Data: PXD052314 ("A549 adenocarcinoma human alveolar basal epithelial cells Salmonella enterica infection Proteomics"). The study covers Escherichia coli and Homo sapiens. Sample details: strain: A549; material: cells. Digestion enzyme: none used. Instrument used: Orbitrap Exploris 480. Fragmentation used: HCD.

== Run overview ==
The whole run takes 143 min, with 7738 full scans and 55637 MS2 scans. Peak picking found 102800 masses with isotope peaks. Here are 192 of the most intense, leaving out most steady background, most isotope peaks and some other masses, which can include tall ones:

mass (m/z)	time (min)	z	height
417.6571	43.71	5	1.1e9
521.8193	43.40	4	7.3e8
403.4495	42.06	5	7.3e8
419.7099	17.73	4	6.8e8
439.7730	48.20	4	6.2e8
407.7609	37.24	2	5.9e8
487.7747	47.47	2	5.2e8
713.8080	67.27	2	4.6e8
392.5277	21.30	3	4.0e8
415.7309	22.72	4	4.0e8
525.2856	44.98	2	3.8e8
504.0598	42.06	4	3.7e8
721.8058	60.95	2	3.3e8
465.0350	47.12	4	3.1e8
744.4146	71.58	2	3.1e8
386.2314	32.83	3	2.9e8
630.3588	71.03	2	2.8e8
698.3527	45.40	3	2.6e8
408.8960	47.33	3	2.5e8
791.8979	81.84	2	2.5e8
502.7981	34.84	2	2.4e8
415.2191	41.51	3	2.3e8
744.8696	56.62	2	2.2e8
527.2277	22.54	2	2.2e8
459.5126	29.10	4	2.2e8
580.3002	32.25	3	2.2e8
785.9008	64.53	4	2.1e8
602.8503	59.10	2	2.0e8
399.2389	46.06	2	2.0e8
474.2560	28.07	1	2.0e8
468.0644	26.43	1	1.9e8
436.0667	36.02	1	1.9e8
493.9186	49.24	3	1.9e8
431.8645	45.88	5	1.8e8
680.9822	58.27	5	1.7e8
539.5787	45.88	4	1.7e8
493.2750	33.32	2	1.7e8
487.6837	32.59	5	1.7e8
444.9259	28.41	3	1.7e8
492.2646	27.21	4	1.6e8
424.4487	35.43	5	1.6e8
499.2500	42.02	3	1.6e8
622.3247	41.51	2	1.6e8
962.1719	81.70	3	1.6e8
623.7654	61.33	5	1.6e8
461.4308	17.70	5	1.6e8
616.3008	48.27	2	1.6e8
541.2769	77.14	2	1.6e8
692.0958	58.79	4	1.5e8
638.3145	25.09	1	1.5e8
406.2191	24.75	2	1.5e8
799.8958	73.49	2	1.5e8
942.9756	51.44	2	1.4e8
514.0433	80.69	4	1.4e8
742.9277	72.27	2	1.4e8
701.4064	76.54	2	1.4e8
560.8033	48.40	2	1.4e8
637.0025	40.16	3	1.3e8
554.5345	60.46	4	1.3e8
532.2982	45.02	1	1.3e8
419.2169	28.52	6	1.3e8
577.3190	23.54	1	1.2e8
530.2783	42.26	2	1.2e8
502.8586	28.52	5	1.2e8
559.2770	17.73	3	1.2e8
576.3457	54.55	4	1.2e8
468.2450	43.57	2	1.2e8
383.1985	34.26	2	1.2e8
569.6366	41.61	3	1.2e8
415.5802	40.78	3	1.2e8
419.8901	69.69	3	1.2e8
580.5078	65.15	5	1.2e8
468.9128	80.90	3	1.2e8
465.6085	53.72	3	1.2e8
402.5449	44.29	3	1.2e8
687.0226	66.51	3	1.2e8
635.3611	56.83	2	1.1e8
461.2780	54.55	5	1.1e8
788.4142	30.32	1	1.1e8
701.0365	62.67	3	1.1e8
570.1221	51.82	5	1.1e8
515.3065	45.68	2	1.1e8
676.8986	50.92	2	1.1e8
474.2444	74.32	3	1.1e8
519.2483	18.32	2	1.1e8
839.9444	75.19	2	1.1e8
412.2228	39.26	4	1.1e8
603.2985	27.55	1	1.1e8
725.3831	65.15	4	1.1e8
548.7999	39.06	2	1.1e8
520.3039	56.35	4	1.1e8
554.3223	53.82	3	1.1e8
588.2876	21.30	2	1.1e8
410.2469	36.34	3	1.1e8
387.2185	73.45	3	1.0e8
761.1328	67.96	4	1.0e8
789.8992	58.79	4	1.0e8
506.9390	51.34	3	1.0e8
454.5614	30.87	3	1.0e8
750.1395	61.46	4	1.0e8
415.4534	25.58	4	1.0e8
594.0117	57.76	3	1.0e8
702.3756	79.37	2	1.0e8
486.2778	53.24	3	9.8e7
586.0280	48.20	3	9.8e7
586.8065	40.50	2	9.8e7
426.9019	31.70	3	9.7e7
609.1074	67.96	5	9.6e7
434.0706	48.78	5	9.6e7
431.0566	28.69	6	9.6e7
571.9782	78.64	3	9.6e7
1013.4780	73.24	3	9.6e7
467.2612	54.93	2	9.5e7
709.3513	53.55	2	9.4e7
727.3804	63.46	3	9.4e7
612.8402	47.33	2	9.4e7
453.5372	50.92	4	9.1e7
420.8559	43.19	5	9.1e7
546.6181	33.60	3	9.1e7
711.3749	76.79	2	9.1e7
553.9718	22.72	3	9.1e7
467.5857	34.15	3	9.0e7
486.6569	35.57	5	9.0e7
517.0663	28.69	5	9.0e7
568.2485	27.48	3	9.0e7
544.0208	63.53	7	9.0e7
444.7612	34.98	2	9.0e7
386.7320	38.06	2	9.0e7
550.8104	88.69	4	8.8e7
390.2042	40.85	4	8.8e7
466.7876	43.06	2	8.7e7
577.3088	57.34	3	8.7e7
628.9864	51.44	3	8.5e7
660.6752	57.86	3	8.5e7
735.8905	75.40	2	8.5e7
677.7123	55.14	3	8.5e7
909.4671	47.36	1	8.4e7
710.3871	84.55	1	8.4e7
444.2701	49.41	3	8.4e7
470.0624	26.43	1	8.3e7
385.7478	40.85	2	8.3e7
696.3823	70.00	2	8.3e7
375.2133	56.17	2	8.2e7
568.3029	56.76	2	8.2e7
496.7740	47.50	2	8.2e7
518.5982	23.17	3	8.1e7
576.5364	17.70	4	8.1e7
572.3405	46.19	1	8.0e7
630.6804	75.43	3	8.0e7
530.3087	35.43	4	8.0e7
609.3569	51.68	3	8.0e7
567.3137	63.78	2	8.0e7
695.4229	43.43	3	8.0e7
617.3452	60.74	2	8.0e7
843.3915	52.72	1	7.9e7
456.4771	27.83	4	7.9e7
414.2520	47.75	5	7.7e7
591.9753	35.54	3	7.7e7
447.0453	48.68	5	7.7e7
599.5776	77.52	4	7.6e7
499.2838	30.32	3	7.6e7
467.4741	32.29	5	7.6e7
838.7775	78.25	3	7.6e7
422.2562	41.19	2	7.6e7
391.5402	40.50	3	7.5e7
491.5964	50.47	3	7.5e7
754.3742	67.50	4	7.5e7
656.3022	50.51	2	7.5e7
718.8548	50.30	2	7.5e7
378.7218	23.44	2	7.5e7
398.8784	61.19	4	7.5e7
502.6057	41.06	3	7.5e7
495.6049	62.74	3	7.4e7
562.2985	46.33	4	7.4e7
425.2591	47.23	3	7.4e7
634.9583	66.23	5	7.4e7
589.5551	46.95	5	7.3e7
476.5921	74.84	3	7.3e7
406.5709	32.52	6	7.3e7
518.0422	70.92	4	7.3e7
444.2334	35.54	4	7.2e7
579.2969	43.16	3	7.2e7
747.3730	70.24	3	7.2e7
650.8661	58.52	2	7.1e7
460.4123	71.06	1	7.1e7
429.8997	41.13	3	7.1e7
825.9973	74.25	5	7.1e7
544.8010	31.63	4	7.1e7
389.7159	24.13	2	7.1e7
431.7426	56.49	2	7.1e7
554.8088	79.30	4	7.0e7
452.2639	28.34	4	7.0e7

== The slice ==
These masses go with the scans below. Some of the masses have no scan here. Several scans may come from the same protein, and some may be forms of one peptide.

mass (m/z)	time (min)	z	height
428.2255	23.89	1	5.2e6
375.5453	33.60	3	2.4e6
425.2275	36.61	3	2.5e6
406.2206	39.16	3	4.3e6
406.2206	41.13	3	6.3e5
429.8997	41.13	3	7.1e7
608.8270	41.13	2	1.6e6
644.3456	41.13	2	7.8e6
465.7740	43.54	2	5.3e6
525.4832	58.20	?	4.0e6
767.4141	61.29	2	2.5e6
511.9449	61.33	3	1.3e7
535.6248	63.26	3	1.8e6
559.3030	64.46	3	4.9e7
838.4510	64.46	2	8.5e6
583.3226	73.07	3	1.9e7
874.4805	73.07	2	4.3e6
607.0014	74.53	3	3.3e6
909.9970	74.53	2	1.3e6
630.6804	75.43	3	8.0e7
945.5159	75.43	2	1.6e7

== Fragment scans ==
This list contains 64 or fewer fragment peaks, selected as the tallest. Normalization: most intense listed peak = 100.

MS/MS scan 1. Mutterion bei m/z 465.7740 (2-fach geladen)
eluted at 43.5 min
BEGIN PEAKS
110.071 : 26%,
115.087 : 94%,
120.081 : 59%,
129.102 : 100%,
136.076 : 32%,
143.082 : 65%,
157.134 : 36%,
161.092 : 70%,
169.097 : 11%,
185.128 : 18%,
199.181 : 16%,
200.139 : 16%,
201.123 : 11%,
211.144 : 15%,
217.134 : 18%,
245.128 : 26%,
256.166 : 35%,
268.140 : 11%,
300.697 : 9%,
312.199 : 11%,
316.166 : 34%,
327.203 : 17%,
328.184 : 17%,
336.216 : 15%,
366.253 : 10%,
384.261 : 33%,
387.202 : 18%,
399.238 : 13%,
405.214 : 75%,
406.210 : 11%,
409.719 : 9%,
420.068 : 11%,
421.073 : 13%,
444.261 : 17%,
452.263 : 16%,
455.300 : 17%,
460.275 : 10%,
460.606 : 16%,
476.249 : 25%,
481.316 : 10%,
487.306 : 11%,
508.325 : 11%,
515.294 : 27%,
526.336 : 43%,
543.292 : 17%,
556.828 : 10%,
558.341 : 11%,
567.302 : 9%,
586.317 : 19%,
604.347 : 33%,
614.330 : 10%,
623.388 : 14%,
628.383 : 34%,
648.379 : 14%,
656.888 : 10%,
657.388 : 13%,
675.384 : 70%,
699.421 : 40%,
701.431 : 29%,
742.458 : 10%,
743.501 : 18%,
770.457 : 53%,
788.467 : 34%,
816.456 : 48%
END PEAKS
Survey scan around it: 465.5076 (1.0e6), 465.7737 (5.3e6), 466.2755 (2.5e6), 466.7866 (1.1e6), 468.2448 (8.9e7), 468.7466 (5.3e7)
Top candidate: AALAKAPFAA, 0.99
From: Proteasome subunit beta type-2 (PSMB2, P49721)
Assigned peaks:
161.092: y2
405.214: y4
476.249: y5
604.347: y6
675.384: y7
788.467: y8
143.082: b2
256.166: b3
327.203: b4
455.300: b5
526.336: b6
623.388: b7
312.199: b7²⁺
770.457: b8
387.202: y4-H2O
508.325: b6-H2O
115.087: a2
742.458: a8
157.134: int(AL-CO)
169.097: int(AP)
185.128: int(AL)
200.139: int(AK)
217.134: int(PF-CO)
245.128: int(PF)
316.166: int(APF)
384.261: int(ALAK)
444.261: int(KAPF)
120.081: imm F

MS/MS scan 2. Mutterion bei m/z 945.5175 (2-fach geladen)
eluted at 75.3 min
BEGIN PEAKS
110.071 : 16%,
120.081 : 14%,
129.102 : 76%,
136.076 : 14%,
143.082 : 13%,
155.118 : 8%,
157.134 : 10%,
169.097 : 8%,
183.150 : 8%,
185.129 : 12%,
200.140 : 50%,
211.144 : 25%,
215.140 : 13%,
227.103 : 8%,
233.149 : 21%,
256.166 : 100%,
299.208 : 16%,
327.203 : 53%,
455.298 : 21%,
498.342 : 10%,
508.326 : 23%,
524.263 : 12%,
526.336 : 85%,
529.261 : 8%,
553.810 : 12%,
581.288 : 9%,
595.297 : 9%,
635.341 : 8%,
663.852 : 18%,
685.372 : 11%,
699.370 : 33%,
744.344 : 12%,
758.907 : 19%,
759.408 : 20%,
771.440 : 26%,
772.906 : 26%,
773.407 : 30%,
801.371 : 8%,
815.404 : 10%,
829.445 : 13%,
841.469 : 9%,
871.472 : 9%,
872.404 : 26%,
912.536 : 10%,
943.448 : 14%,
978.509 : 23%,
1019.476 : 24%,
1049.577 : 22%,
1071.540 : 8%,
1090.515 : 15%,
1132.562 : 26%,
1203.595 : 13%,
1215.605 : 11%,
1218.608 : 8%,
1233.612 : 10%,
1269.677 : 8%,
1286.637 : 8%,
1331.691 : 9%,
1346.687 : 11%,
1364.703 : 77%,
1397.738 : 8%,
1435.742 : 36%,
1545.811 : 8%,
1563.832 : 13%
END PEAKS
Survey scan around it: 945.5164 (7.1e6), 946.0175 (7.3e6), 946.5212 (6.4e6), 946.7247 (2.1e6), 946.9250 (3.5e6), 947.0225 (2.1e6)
Relative to scan 1, the neutral mass is about 959.49 Da heavier. Recurring here: that scan's b2, b3, b4, b5 and b6. Shifted by that mass: that scan's y4 to 1364.703 (y13 here), y5 to 1435.742 (y14 here), y6 to 1563.832 (y15 here).
Top candidate: AALAKAPFAAHGYGAFLTL, 0.99
From: Proteasome subunit beta type-2 (PSMB2, P49721)
Assigned peaks:
233.149: y2
978.509: y9
1364.703: y13
1435.742: y14
1563.832: y15
143.082: b2
256.166: b3
327.203: b4
455.298: b5
526.336: b6
912.536: b10
553.810: b12²⁺
1269.677: b13
635.341: b13²⁺
663.852: b14²⁺
1397.738: b15
699.370: b15²⁺
772.906: b16²⁺
829.445: b17²⁺
215.140: y2-H2O
1346.687: y13-H2O
1545.811: y15-H2O
508.326: b6-H2O
299.208: a4
498.342: a6
157.134: int(AL-CO)
169.097: int(AP)
185.129: int(AL)
200.140: int(AK)
524.263: int(PFAAH)
581.288: int(PFAAHG)
110.071: imm H
120.081: imm F
136.076: imm Y
773.407: b16²⁺ iso1

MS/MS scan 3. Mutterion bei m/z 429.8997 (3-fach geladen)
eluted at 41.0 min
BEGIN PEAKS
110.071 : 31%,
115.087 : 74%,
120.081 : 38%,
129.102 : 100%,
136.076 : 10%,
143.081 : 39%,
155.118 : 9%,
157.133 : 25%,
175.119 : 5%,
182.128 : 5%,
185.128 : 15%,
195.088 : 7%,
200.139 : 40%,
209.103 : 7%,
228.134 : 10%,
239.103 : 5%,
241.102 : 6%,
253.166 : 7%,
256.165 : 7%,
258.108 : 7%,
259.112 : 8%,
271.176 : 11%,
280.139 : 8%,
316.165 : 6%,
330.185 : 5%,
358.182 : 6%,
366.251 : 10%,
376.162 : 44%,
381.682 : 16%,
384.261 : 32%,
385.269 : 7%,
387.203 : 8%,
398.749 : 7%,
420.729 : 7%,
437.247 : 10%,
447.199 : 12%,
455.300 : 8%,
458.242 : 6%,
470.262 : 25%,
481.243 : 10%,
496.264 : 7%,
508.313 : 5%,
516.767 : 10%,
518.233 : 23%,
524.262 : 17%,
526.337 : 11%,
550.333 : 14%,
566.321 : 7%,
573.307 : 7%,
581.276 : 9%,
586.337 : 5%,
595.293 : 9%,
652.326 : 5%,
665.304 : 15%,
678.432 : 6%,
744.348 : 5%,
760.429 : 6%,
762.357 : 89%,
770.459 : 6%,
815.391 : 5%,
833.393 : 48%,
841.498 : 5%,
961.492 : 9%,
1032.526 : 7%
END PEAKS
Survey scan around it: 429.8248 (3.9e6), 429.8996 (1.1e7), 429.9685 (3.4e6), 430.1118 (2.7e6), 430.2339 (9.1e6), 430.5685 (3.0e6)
Relative to scan 1, this peptide measures about 357.14 Da heavier. Shared peaks include scan 1's b2, b3, b5, b6 and b8. Moved by the same mass: scan 1's y2 to 518.233 (y5 here), y4 to 762.357 (y7 here), y5 to 833.393 (y8 here), y6 to 961.492 (y9 here), y7 to 1032.526 (y10 here).
Top candidate: AALAKAPFAAHGY, 0.99
From: Proteasome subunit beta type-2 (PSMB2, P49721)
Assigned peaks:
239.103: y2
376.162: y3
447.199: y4
518.233: y5
665.304: y6
762.357: y7
381.682: y7²⁺
833.393: y8
961.492: y9
481.243: y9²⁺
1032.526: y10
516.767: y10²⁺
573.307: y11²⁺
143.081: b2
256.165: b3
455.300: b5
526.337: b6
770.459: b8
841.498: b9
115.087: a2
157.133: int(AL-CO)
185.128: int(AL)
195.088: int(HG)
200.139: int(AK)
209.103: int(AH)
271.176: int(AKA)
280.139: int(AAH)
316.165: int(APF)
384.261: int(ALAK)
387.203: int(APFA)
524.262: int(PFAAH)
110.071: imm H
120.081: imm F
136.076: imm Y

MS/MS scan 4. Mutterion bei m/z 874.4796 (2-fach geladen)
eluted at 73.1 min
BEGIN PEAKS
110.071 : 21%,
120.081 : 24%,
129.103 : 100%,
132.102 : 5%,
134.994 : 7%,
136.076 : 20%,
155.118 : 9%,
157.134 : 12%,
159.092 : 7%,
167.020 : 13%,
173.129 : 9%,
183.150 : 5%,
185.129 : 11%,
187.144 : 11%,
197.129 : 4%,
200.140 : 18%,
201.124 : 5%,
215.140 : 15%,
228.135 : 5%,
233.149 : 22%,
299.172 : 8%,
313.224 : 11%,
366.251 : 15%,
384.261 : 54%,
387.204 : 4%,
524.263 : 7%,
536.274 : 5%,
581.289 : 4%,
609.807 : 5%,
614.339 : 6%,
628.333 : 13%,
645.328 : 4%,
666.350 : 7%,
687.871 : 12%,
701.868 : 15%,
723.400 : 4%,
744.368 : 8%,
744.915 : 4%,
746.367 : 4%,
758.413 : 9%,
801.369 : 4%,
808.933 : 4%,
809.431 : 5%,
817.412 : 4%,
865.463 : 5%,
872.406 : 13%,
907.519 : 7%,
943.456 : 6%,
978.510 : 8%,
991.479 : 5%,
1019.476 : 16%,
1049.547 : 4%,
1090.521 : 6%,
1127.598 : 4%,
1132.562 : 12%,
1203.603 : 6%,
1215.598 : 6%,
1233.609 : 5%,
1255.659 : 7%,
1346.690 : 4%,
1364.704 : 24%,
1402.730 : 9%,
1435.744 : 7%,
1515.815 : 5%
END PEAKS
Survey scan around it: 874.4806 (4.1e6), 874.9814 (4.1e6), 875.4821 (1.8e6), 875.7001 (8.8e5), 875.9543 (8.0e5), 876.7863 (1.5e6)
Relative to scan 2, the neutral mass is about 142.08 Da lighter. The peaks in common include scan 2's y2, y9, y13 and y14. Shifted by that mass: scan 2's b4 to 185.129 (b2 here), b5 to 313.224 (b3 here), b6 to 384.261 (b4 here), b13 to 1127.598 (b11 here), b15 to 1255.659 (b13 here).
Top candidate: LAKAPFAAHGYGAFLTL, 0.99
From: Proteasome subunit beta type-2 (PSMB2, P49721)
Assigned peaks:
132.102: y1
233.149: y2
978.510: y9
1049.547: y10
1364.704: y13
1435.744: y14
185.129: b2
313.224: b3
384.261: b4
907.519: b9
1127.598: b11
1255.659: b13
628.333: b13²⁺
1402.730: b14
701.868: b14²⁺
1515.815: b15
758.413: b15²⁺
808.933: b16²⁺
215.140: y2-H2O
1346.690: y13-H2O
809.431: y16-NH3²⁺
366.251: b4-H2O
157.134: a2
200.140: int(AK)
387.204: int(APFA)
524.263: int(PFAAH)
581.289: int(PFAAHG)
110.071: imm H
120.081: imm F
136.076: imm Y

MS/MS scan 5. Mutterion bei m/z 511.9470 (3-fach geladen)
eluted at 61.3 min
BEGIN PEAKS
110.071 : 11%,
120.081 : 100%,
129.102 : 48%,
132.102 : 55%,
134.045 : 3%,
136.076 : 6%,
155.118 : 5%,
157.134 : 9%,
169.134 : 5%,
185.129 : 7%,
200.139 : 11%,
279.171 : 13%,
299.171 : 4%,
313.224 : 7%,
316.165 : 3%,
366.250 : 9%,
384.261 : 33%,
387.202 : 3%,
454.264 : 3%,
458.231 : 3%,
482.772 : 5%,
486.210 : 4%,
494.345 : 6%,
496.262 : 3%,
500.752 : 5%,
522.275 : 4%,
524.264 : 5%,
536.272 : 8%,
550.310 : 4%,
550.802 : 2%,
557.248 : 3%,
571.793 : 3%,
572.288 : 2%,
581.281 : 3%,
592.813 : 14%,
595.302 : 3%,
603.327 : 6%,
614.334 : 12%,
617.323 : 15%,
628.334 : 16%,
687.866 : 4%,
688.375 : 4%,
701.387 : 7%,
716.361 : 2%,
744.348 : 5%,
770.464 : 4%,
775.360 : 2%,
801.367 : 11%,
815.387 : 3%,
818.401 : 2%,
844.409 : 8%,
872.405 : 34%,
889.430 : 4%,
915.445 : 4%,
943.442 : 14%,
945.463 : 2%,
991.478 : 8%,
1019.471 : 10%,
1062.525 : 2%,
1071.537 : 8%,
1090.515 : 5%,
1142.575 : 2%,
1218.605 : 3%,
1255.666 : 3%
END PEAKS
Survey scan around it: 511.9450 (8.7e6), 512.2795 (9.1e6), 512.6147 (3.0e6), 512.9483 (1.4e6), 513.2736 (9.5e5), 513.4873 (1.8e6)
Compared with scan 4, the neutral mass is about 214.13 Da lighter. Shared peaks include scan 4's b2, b3, b4, b13, b13²⁺ and y1.
Top candidate: LAKAPFAAHGYGAFL, 0.99
From: Proteasome subunit beta type-2 (PSMB2, P49721)
Assigned peaks:
132.102: y1
279.171: y2
185.129: b2
313.224: b3
384.261: b4
770.464: b8
454.264: b9²⁺
482.772: b10²⁺
592.813: b12²⁺
1255.666: b13
628.334: b13²⁺
366.250: b4-H2O
157.134: a2
200.139: int(AK)
316.165: int(APF)
387.202: int(APFA)
524.264: int(PFAAH)
581.281: int(PFAAHG)
110.071: imm H
120.081: imm F
136.076: imm Y

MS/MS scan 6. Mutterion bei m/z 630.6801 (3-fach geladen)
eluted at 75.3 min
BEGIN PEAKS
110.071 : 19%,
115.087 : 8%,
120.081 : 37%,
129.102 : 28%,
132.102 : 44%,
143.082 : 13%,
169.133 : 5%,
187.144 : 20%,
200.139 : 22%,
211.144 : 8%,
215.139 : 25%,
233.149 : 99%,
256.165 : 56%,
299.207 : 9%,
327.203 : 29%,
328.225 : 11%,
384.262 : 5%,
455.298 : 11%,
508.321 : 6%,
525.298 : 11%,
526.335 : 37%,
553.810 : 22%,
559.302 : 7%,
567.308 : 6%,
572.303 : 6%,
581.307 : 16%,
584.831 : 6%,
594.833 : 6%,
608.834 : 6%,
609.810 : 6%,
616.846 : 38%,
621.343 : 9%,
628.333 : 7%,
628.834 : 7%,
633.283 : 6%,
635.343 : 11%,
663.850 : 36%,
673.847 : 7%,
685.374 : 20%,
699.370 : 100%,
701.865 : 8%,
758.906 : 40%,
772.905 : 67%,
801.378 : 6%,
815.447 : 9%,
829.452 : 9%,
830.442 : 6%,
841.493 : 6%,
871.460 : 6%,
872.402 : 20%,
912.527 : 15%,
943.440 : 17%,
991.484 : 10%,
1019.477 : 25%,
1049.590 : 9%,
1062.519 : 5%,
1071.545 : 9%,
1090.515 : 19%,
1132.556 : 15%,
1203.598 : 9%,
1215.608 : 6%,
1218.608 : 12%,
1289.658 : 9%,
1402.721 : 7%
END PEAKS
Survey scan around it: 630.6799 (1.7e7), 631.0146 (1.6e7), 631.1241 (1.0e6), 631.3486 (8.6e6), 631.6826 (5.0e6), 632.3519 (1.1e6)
The same neutral mass as scan 2, in a different charge state and at about the same time. The peaks in common include scan 2's b10, b12²⁺, b13²⁺, b14²⁺, b15²⁺, b16²⁺, b17²⁺ and y2.
Top candidate: AALAKAPFAAHGYGAFLTL, 0.99
From: Proteasome subunit beta type-2 (PSMB2, P49721)
Assigned peaks:
132.102: y1
233.149: y2
143.082: b2
256.165: b3
327.203: b4
455.298: b5
526.335: b6
841.493: b9
912.527: b10
1049.590: b11
525.298: b11²⁺
553.810: b12²⁺
635.343: b13²⁺
663.850: b14²⁺
699.370: b15²⁺
772.905: b16²⁺
829.452: b17²⁺
215.139: y2-H2O
328.225: y3-H2O
673.847: y13-H2O²⁺
508.321: b6-H2O
871.460: b18-NH3²⁺
115.087: a2
299.207: a4
200.139: int(AK)
384.262: int(ALAK)
110.071: imm H
120.081: imm F

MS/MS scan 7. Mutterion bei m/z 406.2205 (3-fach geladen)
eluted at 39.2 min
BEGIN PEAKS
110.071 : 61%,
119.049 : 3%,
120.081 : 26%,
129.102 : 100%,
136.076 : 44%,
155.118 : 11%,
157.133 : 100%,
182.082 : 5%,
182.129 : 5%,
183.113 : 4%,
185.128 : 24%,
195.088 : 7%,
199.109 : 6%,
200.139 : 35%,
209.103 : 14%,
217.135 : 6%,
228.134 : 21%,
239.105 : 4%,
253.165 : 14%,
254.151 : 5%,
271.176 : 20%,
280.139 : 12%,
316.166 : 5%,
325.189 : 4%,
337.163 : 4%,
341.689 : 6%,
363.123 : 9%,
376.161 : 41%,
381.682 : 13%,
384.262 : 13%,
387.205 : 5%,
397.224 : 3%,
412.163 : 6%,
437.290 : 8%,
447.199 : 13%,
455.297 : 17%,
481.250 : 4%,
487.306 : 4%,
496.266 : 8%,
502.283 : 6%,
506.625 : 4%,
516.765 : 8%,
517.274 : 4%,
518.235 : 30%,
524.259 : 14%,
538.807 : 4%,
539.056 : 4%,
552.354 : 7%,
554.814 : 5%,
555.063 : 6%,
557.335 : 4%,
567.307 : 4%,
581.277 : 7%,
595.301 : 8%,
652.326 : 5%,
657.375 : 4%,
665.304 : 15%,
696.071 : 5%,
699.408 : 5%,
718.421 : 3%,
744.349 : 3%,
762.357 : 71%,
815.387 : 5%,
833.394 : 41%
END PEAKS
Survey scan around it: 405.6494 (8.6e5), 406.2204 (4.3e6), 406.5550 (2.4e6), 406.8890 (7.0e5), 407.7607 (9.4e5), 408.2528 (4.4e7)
Relative to scan 3, the neutral mass is about 71.04 Da lighter. Shared peaks include that scan's y4, y5, y6, y7, y7²⁺, y8, y9²⁺ and y10²⁺. Moved by the same mass: scan 3's b3 to 185.128 (b2 here), b5 to 384.262 (b4 here), b6 to 455.297 (b5 here).
Top candidate: ALAKAPFAAHGY, 0.99
From: Proteasome subunit beta type-2 (PSMB2, P49721)
Assigned peaks:
182.082: y1
239.105: y2
376.161: y3
447.199: y4
518.235: y5
665.304: y6
762.357: y7
381.682: y7²⁺
833.394: y8
481.250: y9²⁺
516.765: y10²⁺
185.128: b2
384.262: b4
455.297: b5
552.354: b6
437.290: b5-H2O
157.133: a2
195.088: int(HG)
200.139: int(AK)
209.103: int(AH)
271.176: int(AKA)
280.139: int(AAH)
316.166: int(APF)
337.163: int(AAHG)
387.205: int(APFA)
524.259: int(PFAAH)
110.071: imm H
120.081: imm F
136.076: imm Y

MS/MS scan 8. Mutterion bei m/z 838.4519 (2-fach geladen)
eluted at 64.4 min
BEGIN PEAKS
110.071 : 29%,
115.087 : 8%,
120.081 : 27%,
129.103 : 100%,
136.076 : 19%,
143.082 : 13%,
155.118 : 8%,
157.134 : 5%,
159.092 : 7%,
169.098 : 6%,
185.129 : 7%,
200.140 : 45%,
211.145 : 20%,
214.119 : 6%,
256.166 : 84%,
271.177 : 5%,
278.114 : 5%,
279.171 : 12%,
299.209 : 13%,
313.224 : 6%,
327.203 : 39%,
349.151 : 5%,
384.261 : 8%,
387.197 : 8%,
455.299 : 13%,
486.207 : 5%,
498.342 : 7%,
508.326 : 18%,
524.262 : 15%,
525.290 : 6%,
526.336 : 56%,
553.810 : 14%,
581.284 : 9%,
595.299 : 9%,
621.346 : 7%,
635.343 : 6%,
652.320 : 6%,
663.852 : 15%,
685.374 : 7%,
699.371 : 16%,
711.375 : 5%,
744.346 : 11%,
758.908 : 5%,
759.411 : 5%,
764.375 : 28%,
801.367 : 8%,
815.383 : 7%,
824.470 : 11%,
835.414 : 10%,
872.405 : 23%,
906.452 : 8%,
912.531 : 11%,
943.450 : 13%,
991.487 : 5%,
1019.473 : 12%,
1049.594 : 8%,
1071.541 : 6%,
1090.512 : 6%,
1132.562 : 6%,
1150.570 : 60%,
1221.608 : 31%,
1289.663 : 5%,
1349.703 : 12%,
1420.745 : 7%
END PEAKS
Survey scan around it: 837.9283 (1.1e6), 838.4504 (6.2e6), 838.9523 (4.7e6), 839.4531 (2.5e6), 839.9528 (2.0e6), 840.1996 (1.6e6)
Relative to scan 5, this peptide measures about 142.07 Da heavier. The peaks in common include scan 5's y2. Moved by the same mass, divided by the ion's charge: scan 5's b2 to 327.203 (b4 here), b3 to 455.299 (b5 here), b4 to 526.336 (b6 here), b8 to 912.531 (b10 here), b10²⁺ to 553.810 (b12²⁺ here).
Top candidate: AALAKAPFAAHGYGAFL, 0.99
From: Proteasome subunit beta type-2 (PSMB2, P49721)
Assigned peaks:
279.171: y2
764.375: y7
835.414: y8
906.452: y9
1150.570: y11
1221.608: y12
1349.703: y13
1420.745: y14
143.082: b2
256.166: b3
327.203: b4
455.299: b5
526.336: b6
912.531: b10
1049.594: b11
553.810: b12²⁺
635.343: b13²⁺
663.852: b14²⁺
699.371: b15²⁺
758.908: y15-NH3²⁺
508.326: b6-H2O
824.470: b9-NH3
115.087: a2
299.209: a4
498.342: a6
157.134: int(AL-CO)
169.098: int(AP)
185.129: int(AL)
200.140: int(AK)
271.177: int(AKA)
278.114: int(GYG)
313.224: int(LAK)
349.151: int(GYGA)
384.261: int(ALAK)
524.262: int(PFAAH)
581.284: int(PFAAHG)
110.071: imm H
120.081: imm F
136.076: imm Y
759.411: y15-NH3²⁺ iso1

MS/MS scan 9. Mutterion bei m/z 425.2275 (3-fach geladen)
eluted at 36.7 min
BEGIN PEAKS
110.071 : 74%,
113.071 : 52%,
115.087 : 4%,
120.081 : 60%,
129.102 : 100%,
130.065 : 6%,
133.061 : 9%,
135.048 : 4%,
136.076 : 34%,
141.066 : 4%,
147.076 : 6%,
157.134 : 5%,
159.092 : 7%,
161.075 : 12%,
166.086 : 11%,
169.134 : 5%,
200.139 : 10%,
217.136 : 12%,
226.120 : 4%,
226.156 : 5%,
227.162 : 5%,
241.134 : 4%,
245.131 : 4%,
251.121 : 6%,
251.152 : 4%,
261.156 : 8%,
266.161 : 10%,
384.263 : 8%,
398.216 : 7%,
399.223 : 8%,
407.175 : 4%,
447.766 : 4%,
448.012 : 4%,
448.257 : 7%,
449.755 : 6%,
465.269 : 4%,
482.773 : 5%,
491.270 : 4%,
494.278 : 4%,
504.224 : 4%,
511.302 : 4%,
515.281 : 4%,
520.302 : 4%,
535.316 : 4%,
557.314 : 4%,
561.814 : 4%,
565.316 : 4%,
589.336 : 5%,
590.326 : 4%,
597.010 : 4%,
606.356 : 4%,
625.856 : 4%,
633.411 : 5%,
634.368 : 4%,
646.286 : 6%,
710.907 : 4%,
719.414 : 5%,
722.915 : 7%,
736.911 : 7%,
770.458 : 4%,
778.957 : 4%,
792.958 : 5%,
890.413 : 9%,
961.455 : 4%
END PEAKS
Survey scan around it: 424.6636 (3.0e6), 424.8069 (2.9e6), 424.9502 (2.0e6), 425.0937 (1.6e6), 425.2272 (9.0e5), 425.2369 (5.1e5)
Relative to scan 5, the neutral mass is about 260.16 Da lighter. Shared peaks include scan 5's b4, b8 and b10²⁺.
Top candidate: LAKAPFAAHGYGA, 0.80
From: Proteasome subunit beta type-2 (PSMB2, P49721), if the peptide is right
Assigned peaks:
147.076: y2
504.224: y5
646.286: y7
890.413: y9
961.455: y10
384.263: b4
770.458: b8
482.773: b10²⁺
157.134: a2
110.071: imm H
120.081: imm F
136.076: imm Y

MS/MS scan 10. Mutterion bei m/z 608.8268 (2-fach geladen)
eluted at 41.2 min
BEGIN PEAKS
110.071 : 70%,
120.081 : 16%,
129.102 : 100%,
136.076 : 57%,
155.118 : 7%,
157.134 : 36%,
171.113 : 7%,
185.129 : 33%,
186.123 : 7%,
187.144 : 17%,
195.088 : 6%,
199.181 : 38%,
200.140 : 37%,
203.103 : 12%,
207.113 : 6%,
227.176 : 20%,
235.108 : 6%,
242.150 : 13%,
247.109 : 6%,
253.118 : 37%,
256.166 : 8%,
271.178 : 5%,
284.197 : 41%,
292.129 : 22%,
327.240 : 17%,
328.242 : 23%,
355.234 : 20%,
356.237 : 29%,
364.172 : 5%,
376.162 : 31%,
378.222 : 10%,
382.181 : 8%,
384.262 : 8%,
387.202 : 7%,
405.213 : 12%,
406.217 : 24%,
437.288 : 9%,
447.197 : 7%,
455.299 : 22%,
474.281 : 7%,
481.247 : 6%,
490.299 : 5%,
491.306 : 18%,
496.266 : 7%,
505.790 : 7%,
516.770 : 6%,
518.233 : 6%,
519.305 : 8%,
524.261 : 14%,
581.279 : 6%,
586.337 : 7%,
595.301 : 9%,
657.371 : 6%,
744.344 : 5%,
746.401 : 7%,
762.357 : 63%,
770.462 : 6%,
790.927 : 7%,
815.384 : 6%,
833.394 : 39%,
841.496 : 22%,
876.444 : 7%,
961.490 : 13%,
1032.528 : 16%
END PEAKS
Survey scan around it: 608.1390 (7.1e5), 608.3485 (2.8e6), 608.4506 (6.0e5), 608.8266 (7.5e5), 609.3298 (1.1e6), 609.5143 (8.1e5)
Same neutral mass as scan 7, at another charge, but 2 min later. The peaks in common include scan 7's b5, y3, y4, y5, y7, y8, y9²⁺ and y10²⁺.
Top candidate: ALAKAPFAAHGY, 0.99
From: Proteasome subunit beta type-2 (PSMB2, P49721)
Assigned peaks:
376.162: y3
447.197: y4
518.233: y5
762.357: y7
833.394: y8
961.490: y9
481.247: y9²⁺
1032.528: y10
516.770: y10²⁺
185.129: b2
256.166: b3
384.262: b4
455.299: b5
770.462: b8
841.496: b9
437.288: b5-H2O
157.134: a2
195.088: int(HG)
200.140: int(AK)
271.178: int(AKA)
387.202: int(APFA)
524.261: int(PFAAH)
110.071: imm H
120.081: imm F
136.076: imm Y

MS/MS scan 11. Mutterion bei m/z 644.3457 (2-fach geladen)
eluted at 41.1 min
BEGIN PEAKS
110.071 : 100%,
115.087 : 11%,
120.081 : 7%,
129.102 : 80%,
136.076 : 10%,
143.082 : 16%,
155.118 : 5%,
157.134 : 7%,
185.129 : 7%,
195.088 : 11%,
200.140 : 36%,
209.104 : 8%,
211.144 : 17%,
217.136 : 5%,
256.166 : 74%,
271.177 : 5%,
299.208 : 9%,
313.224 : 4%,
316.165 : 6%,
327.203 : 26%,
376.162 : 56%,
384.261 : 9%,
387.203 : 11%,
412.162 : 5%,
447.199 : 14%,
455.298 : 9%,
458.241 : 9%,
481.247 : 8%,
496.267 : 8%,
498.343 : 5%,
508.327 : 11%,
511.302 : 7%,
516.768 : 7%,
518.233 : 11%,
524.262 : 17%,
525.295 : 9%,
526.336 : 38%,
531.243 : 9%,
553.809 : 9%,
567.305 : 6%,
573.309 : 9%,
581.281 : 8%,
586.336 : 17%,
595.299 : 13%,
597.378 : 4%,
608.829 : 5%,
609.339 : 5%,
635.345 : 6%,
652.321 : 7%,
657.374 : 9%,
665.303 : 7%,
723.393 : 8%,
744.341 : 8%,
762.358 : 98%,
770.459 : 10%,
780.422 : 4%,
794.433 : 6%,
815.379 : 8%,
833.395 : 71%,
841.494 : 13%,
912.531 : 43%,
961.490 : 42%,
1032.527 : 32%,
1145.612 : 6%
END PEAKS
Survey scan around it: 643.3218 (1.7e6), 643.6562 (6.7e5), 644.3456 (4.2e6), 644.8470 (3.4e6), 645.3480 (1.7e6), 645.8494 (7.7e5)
Same neutral mass as scan 3, in a different charge state and at about the same time. Recurring here: that scan's y6, y7, y8, y9, y9²⁺, y10, y10²⁺ and y11²⁺.
Top candidate: AALAKAPFAAHGY, 0.99
From: Proteasome subunit beta type-2 (PSMB2, P49721)
Assigned peaks:
376.162: y3
447.199: y4
518.233: y5
665.303: y6
762.358: y7
833.395: y8
961.490: y9
481.247: y9²⁺
1032.527: y10
516.768: y10²⁺
1145.612: y11
573.309: y11²⁺
608.829: y12²⁺
143.082: b2
256.166: b3
327.203: b4
455.298: b5
526.336: b6
770.459: b8
841.494: b9
912.531: b10
525.295: b11²⁺
553.809: b12²⁺
508.327: b6-H2O
115.087: a2
299.208: a4
498.343: a6
635.345: precursor-H2O²⁺
157.134: int(AL-CO)
185.129: int(AL)
195.088: int(HG)
200.140: int(AK)
209.104: int(AH)
271.177: int(AKA)
313.224: int(LAK)
316.165: int(APF)
384.261: int(ALAK)
387.203: int(APFA)
524.262: int(PFAAH)
581.281: int(PFAAHG)
110.071: imm H
120.081: imm F
136.076: imm Y

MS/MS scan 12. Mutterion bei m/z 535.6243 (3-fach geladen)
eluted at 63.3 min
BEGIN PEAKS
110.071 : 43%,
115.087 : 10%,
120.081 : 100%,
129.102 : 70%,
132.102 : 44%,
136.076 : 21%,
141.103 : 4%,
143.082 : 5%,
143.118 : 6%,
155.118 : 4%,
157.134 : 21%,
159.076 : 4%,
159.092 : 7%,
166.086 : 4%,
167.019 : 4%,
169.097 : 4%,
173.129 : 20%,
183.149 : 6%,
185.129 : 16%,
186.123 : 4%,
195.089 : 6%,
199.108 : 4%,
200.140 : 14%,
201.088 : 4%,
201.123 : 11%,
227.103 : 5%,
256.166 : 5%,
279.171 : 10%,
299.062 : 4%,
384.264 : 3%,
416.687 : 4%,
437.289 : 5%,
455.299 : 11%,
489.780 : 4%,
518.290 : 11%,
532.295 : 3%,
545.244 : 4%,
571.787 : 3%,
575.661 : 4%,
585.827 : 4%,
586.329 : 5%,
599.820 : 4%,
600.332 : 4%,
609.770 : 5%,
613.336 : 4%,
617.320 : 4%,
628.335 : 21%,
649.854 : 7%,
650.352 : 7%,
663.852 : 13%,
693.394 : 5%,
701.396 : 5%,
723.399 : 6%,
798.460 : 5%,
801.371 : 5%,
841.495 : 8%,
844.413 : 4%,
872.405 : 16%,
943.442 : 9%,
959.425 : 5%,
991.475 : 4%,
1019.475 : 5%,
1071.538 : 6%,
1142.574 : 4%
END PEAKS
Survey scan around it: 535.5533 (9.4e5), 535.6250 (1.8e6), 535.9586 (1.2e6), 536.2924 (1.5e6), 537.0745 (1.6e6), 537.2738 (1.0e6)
Against scan 5, this peptide measures about 71.03 Da heavier. Shared peaks include that scan's y1 and y2. Shifted by that mass, divided by the ion's charge: scan 5's b2 to 256.166 (b3 here), b3 to 384.264 (b4 here), b4 to 455.299 (b5 here), b8 to 841.495 (b9 here), b9²⁺ to 489.780 (b10²⁺ here).
Top candidate: ALAKAPFAAHGYGAFL, 0.99
From: Proteasome subunit beta type-2 (PSMB2, P49721)
Assigned peaks:
132.102: y1
279.171: y2
185.129: b2
256.166: b3
384.264: b4
455.299: b5
841.495: b9
489.780: b10²⁺
518.290: b11²⁺
599.820: b12²⁺
628.335: b13²⁺
663.852: b14²⁺
437.289: b5-H2O
157.134: a2
115.087: int(AA-CO)
141.103: int(AP-CO)
143.082: int(AA)
169.097: int(AP)
195.089: int(HG)
200.140: int(AK)
110.071: imm H
120.081: imm F
136.076: imm Y

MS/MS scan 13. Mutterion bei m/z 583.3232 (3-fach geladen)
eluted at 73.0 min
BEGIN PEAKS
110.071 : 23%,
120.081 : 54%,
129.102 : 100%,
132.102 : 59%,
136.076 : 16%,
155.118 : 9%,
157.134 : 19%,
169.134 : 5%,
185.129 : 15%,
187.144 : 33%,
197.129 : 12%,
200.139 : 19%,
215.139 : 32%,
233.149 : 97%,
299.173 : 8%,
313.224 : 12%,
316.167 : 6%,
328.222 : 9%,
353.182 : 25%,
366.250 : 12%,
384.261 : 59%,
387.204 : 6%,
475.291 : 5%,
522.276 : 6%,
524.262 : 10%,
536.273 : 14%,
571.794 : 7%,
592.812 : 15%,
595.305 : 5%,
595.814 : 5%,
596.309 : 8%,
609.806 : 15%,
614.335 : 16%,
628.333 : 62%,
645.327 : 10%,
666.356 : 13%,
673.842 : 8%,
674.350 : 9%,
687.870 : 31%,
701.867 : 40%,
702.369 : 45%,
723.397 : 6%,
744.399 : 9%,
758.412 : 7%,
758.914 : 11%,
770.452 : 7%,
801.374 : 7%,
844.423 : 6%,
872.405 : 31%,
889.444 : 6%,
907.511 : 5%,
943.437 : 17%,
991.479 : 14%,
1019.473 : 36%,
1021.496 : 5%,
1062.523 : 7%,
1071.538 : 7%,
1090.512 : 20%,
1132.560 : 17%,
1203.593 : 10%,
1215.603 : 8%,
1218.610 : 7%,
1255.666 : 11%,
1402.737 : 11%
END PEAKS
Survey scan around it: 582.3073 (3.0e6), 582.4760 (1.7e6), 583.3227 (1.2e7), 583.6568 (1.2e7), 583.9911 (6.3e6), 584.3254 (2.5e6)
Same neutral mass as scan 4, in a different charge state and at about the same time. Recurring here: scan 4's b9, b13, b13²⁺, b14, b14²⁺, b15²⁺, y1 and y2.
Top candidate: LAKAPFAAHGYGAFLTL, 0.99
From: Proteasome subunit beta type-2 (PSMB2, P49721)
Assigned peaks:
132.102: y1
233.149: y2
185.129: b2
313.224: b3
384.261: b4
770.452: b8
907.511: b9
592.812: b12²⁺
1255.666: b13
628.333: b13²⁺
1402.737: b14
701.867: b14²⁺
758.412: b15²⁺
215.139: y2-H2O
328.222: y3-H2O
475.291: y4-H2O
673.842: y13-H2O²⁺
366.250: b4-H2O
157.134: a2
200.139: int(AK)
316.167: int(APF)
387.204: int(APFA)
524.262: int(PFAAH)
110.071: imm H
120.081: imm F
136.076: imm Y
674.350: y13-H2O²⁺ iso1
702.369: b14²⁺ iso1
758.914: b15²⁺ iso1

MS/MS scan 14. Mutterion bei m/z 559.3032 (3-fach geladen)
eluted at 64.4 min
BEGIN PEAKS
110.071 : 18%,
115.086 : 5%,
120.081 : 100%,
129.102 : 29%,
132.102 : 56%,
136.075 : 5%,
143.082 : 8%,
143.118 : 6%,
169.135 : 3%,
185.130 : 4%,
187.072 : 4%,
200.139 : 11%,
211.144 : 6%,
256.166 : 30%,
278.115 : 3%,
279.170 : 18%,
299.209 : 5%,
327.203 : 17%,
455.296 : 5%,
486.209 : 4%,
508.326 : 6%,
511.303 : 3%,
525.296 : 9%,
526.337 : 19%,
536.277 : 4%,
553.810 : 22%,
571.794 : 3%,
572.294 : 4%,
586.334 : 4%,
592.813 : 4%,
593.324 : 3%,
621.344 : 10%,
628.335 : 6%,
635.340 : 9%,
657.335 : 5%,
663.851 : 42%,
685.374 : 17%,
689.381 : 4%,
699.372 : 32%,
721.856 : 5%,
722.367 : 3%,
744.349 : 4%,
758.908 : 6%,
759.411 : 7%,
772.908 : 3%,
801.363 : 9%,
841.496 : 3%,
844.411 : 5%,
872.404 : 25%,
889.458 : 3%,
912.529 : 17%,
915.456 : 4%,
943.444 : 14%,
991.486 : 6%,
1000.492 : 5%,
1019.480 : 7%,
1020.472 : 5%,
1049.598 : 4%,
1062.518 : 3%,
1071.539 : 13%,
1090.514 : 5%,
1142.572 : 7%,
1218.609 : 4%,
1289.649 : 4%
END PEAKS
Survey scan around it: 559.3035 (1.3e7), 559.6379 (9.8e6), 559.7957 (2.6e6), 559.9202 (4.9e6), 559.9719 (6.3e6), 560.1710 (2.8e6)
Same neutral mass as scan 8, at another charge and at about the same time. Recurring here: that scan's b6, b10, b11, b12²⁺, b13²⁺, b14²⁺, b15²⁺ and y2.
Top candidate: AALAKAPFAAHGYGAFL, 0.99
From: Proteasome subunit beta type-2 (PSMB2, P49721)
Assigned peaks:
132.102: y1
279.170: y2
143.082: b2
256.166: b3
327.203: b4
455.296: b5
526.337: b6
841.496: b9
912.529: b10
1049.598: b11
525.296: b11²⁺
553.810: b12²⁺
635.340: b13²⁺
663.851: b14²⁺
699.372: b15²⁺
772.908: b16²⁺
758.908: y15-NH3²⁺
508.326: b6-H2O
115.086: a2
299.209: a4
185.130: int(AL)
200.139: int(AK)
278.115: int(GYG)
110.071: imm H
120.081: imm F
136.075: imm Y
759.411: y15-NH3²⁺ iso1

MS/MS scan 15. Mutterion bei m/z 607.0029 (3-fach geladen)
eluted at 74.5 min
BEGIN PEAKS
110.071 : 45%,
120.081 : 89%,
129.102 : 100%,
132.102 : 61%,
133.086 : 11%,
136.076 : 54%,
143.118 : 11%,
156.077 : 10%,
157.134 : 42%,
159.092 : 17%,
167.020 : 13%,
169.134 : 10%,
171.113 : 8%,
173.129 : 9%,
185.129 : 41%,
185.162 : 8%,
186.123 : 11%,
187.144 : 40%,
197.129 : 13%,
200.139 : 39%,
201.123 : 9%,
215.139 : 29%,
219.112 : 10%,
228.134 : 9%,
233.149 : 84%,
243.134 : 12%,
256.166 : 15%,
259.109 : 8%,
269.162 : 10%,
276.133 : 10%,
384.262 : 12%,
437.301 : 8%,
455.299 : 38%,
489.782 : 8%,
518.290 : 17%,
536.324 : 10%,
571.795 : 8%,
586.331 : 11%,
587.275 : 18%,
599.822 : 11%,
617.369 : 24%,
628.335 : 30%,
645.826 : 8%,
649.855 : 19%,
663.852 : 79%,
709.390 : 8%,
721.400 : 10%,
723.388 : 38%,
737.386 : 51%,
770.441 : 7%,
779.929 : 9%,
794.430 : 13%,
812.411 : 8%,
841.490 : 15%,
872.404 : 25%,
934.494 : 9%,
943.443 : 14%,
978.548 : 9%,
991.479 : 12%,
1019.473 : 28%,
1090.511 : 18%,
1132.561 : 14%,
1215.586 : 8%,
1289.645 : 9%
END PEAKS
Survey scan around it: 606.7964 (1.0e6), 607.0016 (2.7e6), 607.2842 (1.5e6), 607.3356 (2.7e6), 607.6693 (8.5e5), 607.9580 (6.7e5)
Compared with scan 6, this peptide measures about 71.03 Da lighter. Shared peaks include that scan's y1 and y2. Moved by the same mass: scan 6's b3 to 185.129 (b2 here), b4 to 256.166 (b3 here), b5 to 384.262 (b4 here), b6 to 455.299 (b5 here), b10 to 841.490 (b9 here).
Top candidate: ALAKAPFAAHGYGAFLTL, 0.99
From: Proteasome subunit beta type-2 (PSMB2, P49721)
Assigned peaks:
132.102: y1
233.149: y2
185.129: b2
256.166: b3
384.262: b4
455.299: b5
841.490: b9
978.548: b10
489.782: b10²⁺
518.290: b11²⁺
599.822: b12²⁺
628.335: b13²⁺
663.852: b14²⁺
737.386: b15²⁺
215.139: y2-H2O
157.134: a2
200.139: int(AK)
219.112: int(FA)
276.133: int(GAF)
110.071: imm H
120.081: imm F
136.076: imm Y

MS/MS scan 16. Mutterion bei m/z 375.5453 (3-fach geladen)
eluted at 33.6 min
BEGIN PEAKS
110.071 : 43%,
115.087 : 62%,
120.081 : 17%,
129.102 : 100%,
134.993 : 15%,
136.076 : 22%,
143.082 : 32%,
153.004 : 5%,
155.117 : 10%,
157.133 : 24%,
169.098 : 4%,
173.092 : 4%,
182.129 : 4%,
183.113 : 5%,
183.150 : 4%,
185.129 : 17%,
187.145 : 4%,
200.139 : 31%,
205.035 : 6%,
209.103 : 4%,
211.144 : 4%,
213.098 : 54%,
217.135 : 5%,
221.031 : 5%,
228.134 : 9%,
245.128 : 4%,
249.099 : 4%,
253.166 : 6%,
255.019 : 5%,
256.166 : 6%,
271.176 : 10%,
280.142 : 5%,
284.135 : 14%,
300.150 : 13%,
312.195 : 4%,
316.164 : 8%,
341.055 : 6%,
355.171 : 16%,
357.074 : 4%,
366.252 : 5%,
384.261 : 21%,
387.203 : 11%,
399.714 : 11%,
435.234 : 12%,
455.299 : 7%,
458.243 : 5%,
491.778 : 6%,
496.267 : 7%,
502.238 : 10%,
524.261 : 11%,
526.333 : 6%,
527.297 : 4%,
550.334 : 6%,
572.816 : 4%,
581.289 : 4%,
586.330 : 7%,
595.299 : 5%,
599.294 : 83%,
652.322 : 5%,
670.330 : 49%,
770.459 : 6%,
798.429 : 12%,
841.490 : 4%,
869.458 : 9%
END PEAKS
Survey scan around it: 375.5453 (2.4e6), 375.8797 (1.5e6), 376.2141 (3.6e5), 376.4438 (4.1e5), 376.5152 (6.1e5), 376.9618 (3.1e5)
Against scan 11, the neutral mass is about 163.06 Da lighter. Shared peaks include that scan's b2, b3, b5, b6, b8 and b9. Shifted by that mass: scan 11's y3 to 213.098 (y2 here), y4 to 284.135 (y3 here), y5 to 355.171 (y4 here), y6 to 502.238 (y5 here), y7 to 599.294 (y6 here).
Top candidate: AALAKAPFAAHG, 0.99
From: Proteasome subunit beta type-2 (PSMB2, P49721)
Assigned peaks:
213.098: y2
284.135: y3
355.171: y4
502.238: y5
599.294: y6
300.150: y6²⁺
670.330: y7
798.429: y8
399.714: y8²⁺
869.458: y9
435.234: y9²⁺
491.778: y10²⁺
527.297: y11²⁺
143.082: b2
256.166: b3
455.299: b5
526.333: b6
312.195: b7²⁺
770.459: b8
841.490: b9
115.087: a2
157.133: int(AL-CO)
169.098: int(AP)
185.129: int(AL)
200.139: int(AK)
209.103: int(AH)
217.135: int(PF-CO)
245.128: int(PF)
271.176: int(AKA)
280.142: int(AAH)
316.164: int(APF)
384.261: int(ALAK)
387.203: int(APFA)
524.261: int(PFAAH)
110.071: imm H
120.081: imm F

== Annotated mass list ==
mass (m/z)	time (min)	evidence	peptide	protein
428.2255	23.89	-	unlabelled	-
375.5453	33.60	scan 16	AALAKAPFAAHG	PSMB2
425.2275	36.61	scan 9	LAKAPFAAHGYGA (uncertain)	PSMB2, if the peptide is right
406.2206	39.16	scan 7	ALAKAPFAAHGY	PSMB2
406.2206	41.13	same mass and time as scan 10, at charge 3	ALAKAPFAAHGY	PSMB2
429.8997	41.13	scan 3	AALAKAPFAAHGY	PSMB2
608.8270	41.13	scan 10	ALAKAPFAAHGY	PSMB2
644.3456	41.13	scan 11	AALAKAPFAAHGY	PSMB2
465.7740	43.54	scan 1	AALAKAPFAA	PSMB2
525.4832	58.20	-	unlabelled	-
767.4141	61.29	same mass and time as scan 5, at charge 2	LAKAPFAAHGYGAFL	PSMB2
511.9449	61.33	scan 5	LAKAPFAAHGYGAFL	PSMB2
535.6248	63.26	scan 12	ALAKAPFAAHGYGAFL	PSMB2
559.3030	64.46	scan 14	AALAKAPFAAHGYGAFL	PSMB2
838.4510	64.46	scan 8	AALAKAPFAAHGYGAFL	PSMB2
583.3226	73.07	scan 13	LAKAPFAAHGYGAFLTL	PSMB2
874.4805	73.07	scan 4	LAKAPFAAHGYGAFLTL	PSMB2
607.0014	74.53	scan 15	ALAKAPFAAHGYGAFLTL	PSMB2
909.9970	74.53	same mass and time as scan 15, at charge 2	ALAKAPFAAHGYGAFLTL	PSMB2
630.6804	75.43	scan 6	AALAKAPFAAHGYGAFLTL	PSMB2
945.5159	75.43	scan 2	AALAKAPFAAHGYGAFLTL	PSMB2

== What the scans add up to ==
- Scans 1, 2, 3, 4, 5, 6, 7, 8, 10, 11, 12, 13, 14, 15 and 16: 10 peptides of Proteasome subunit beta type-2 (PSMB2, P49721). These scans cover residues 122-140 of its 201 residues. Scan 9 may belong here too.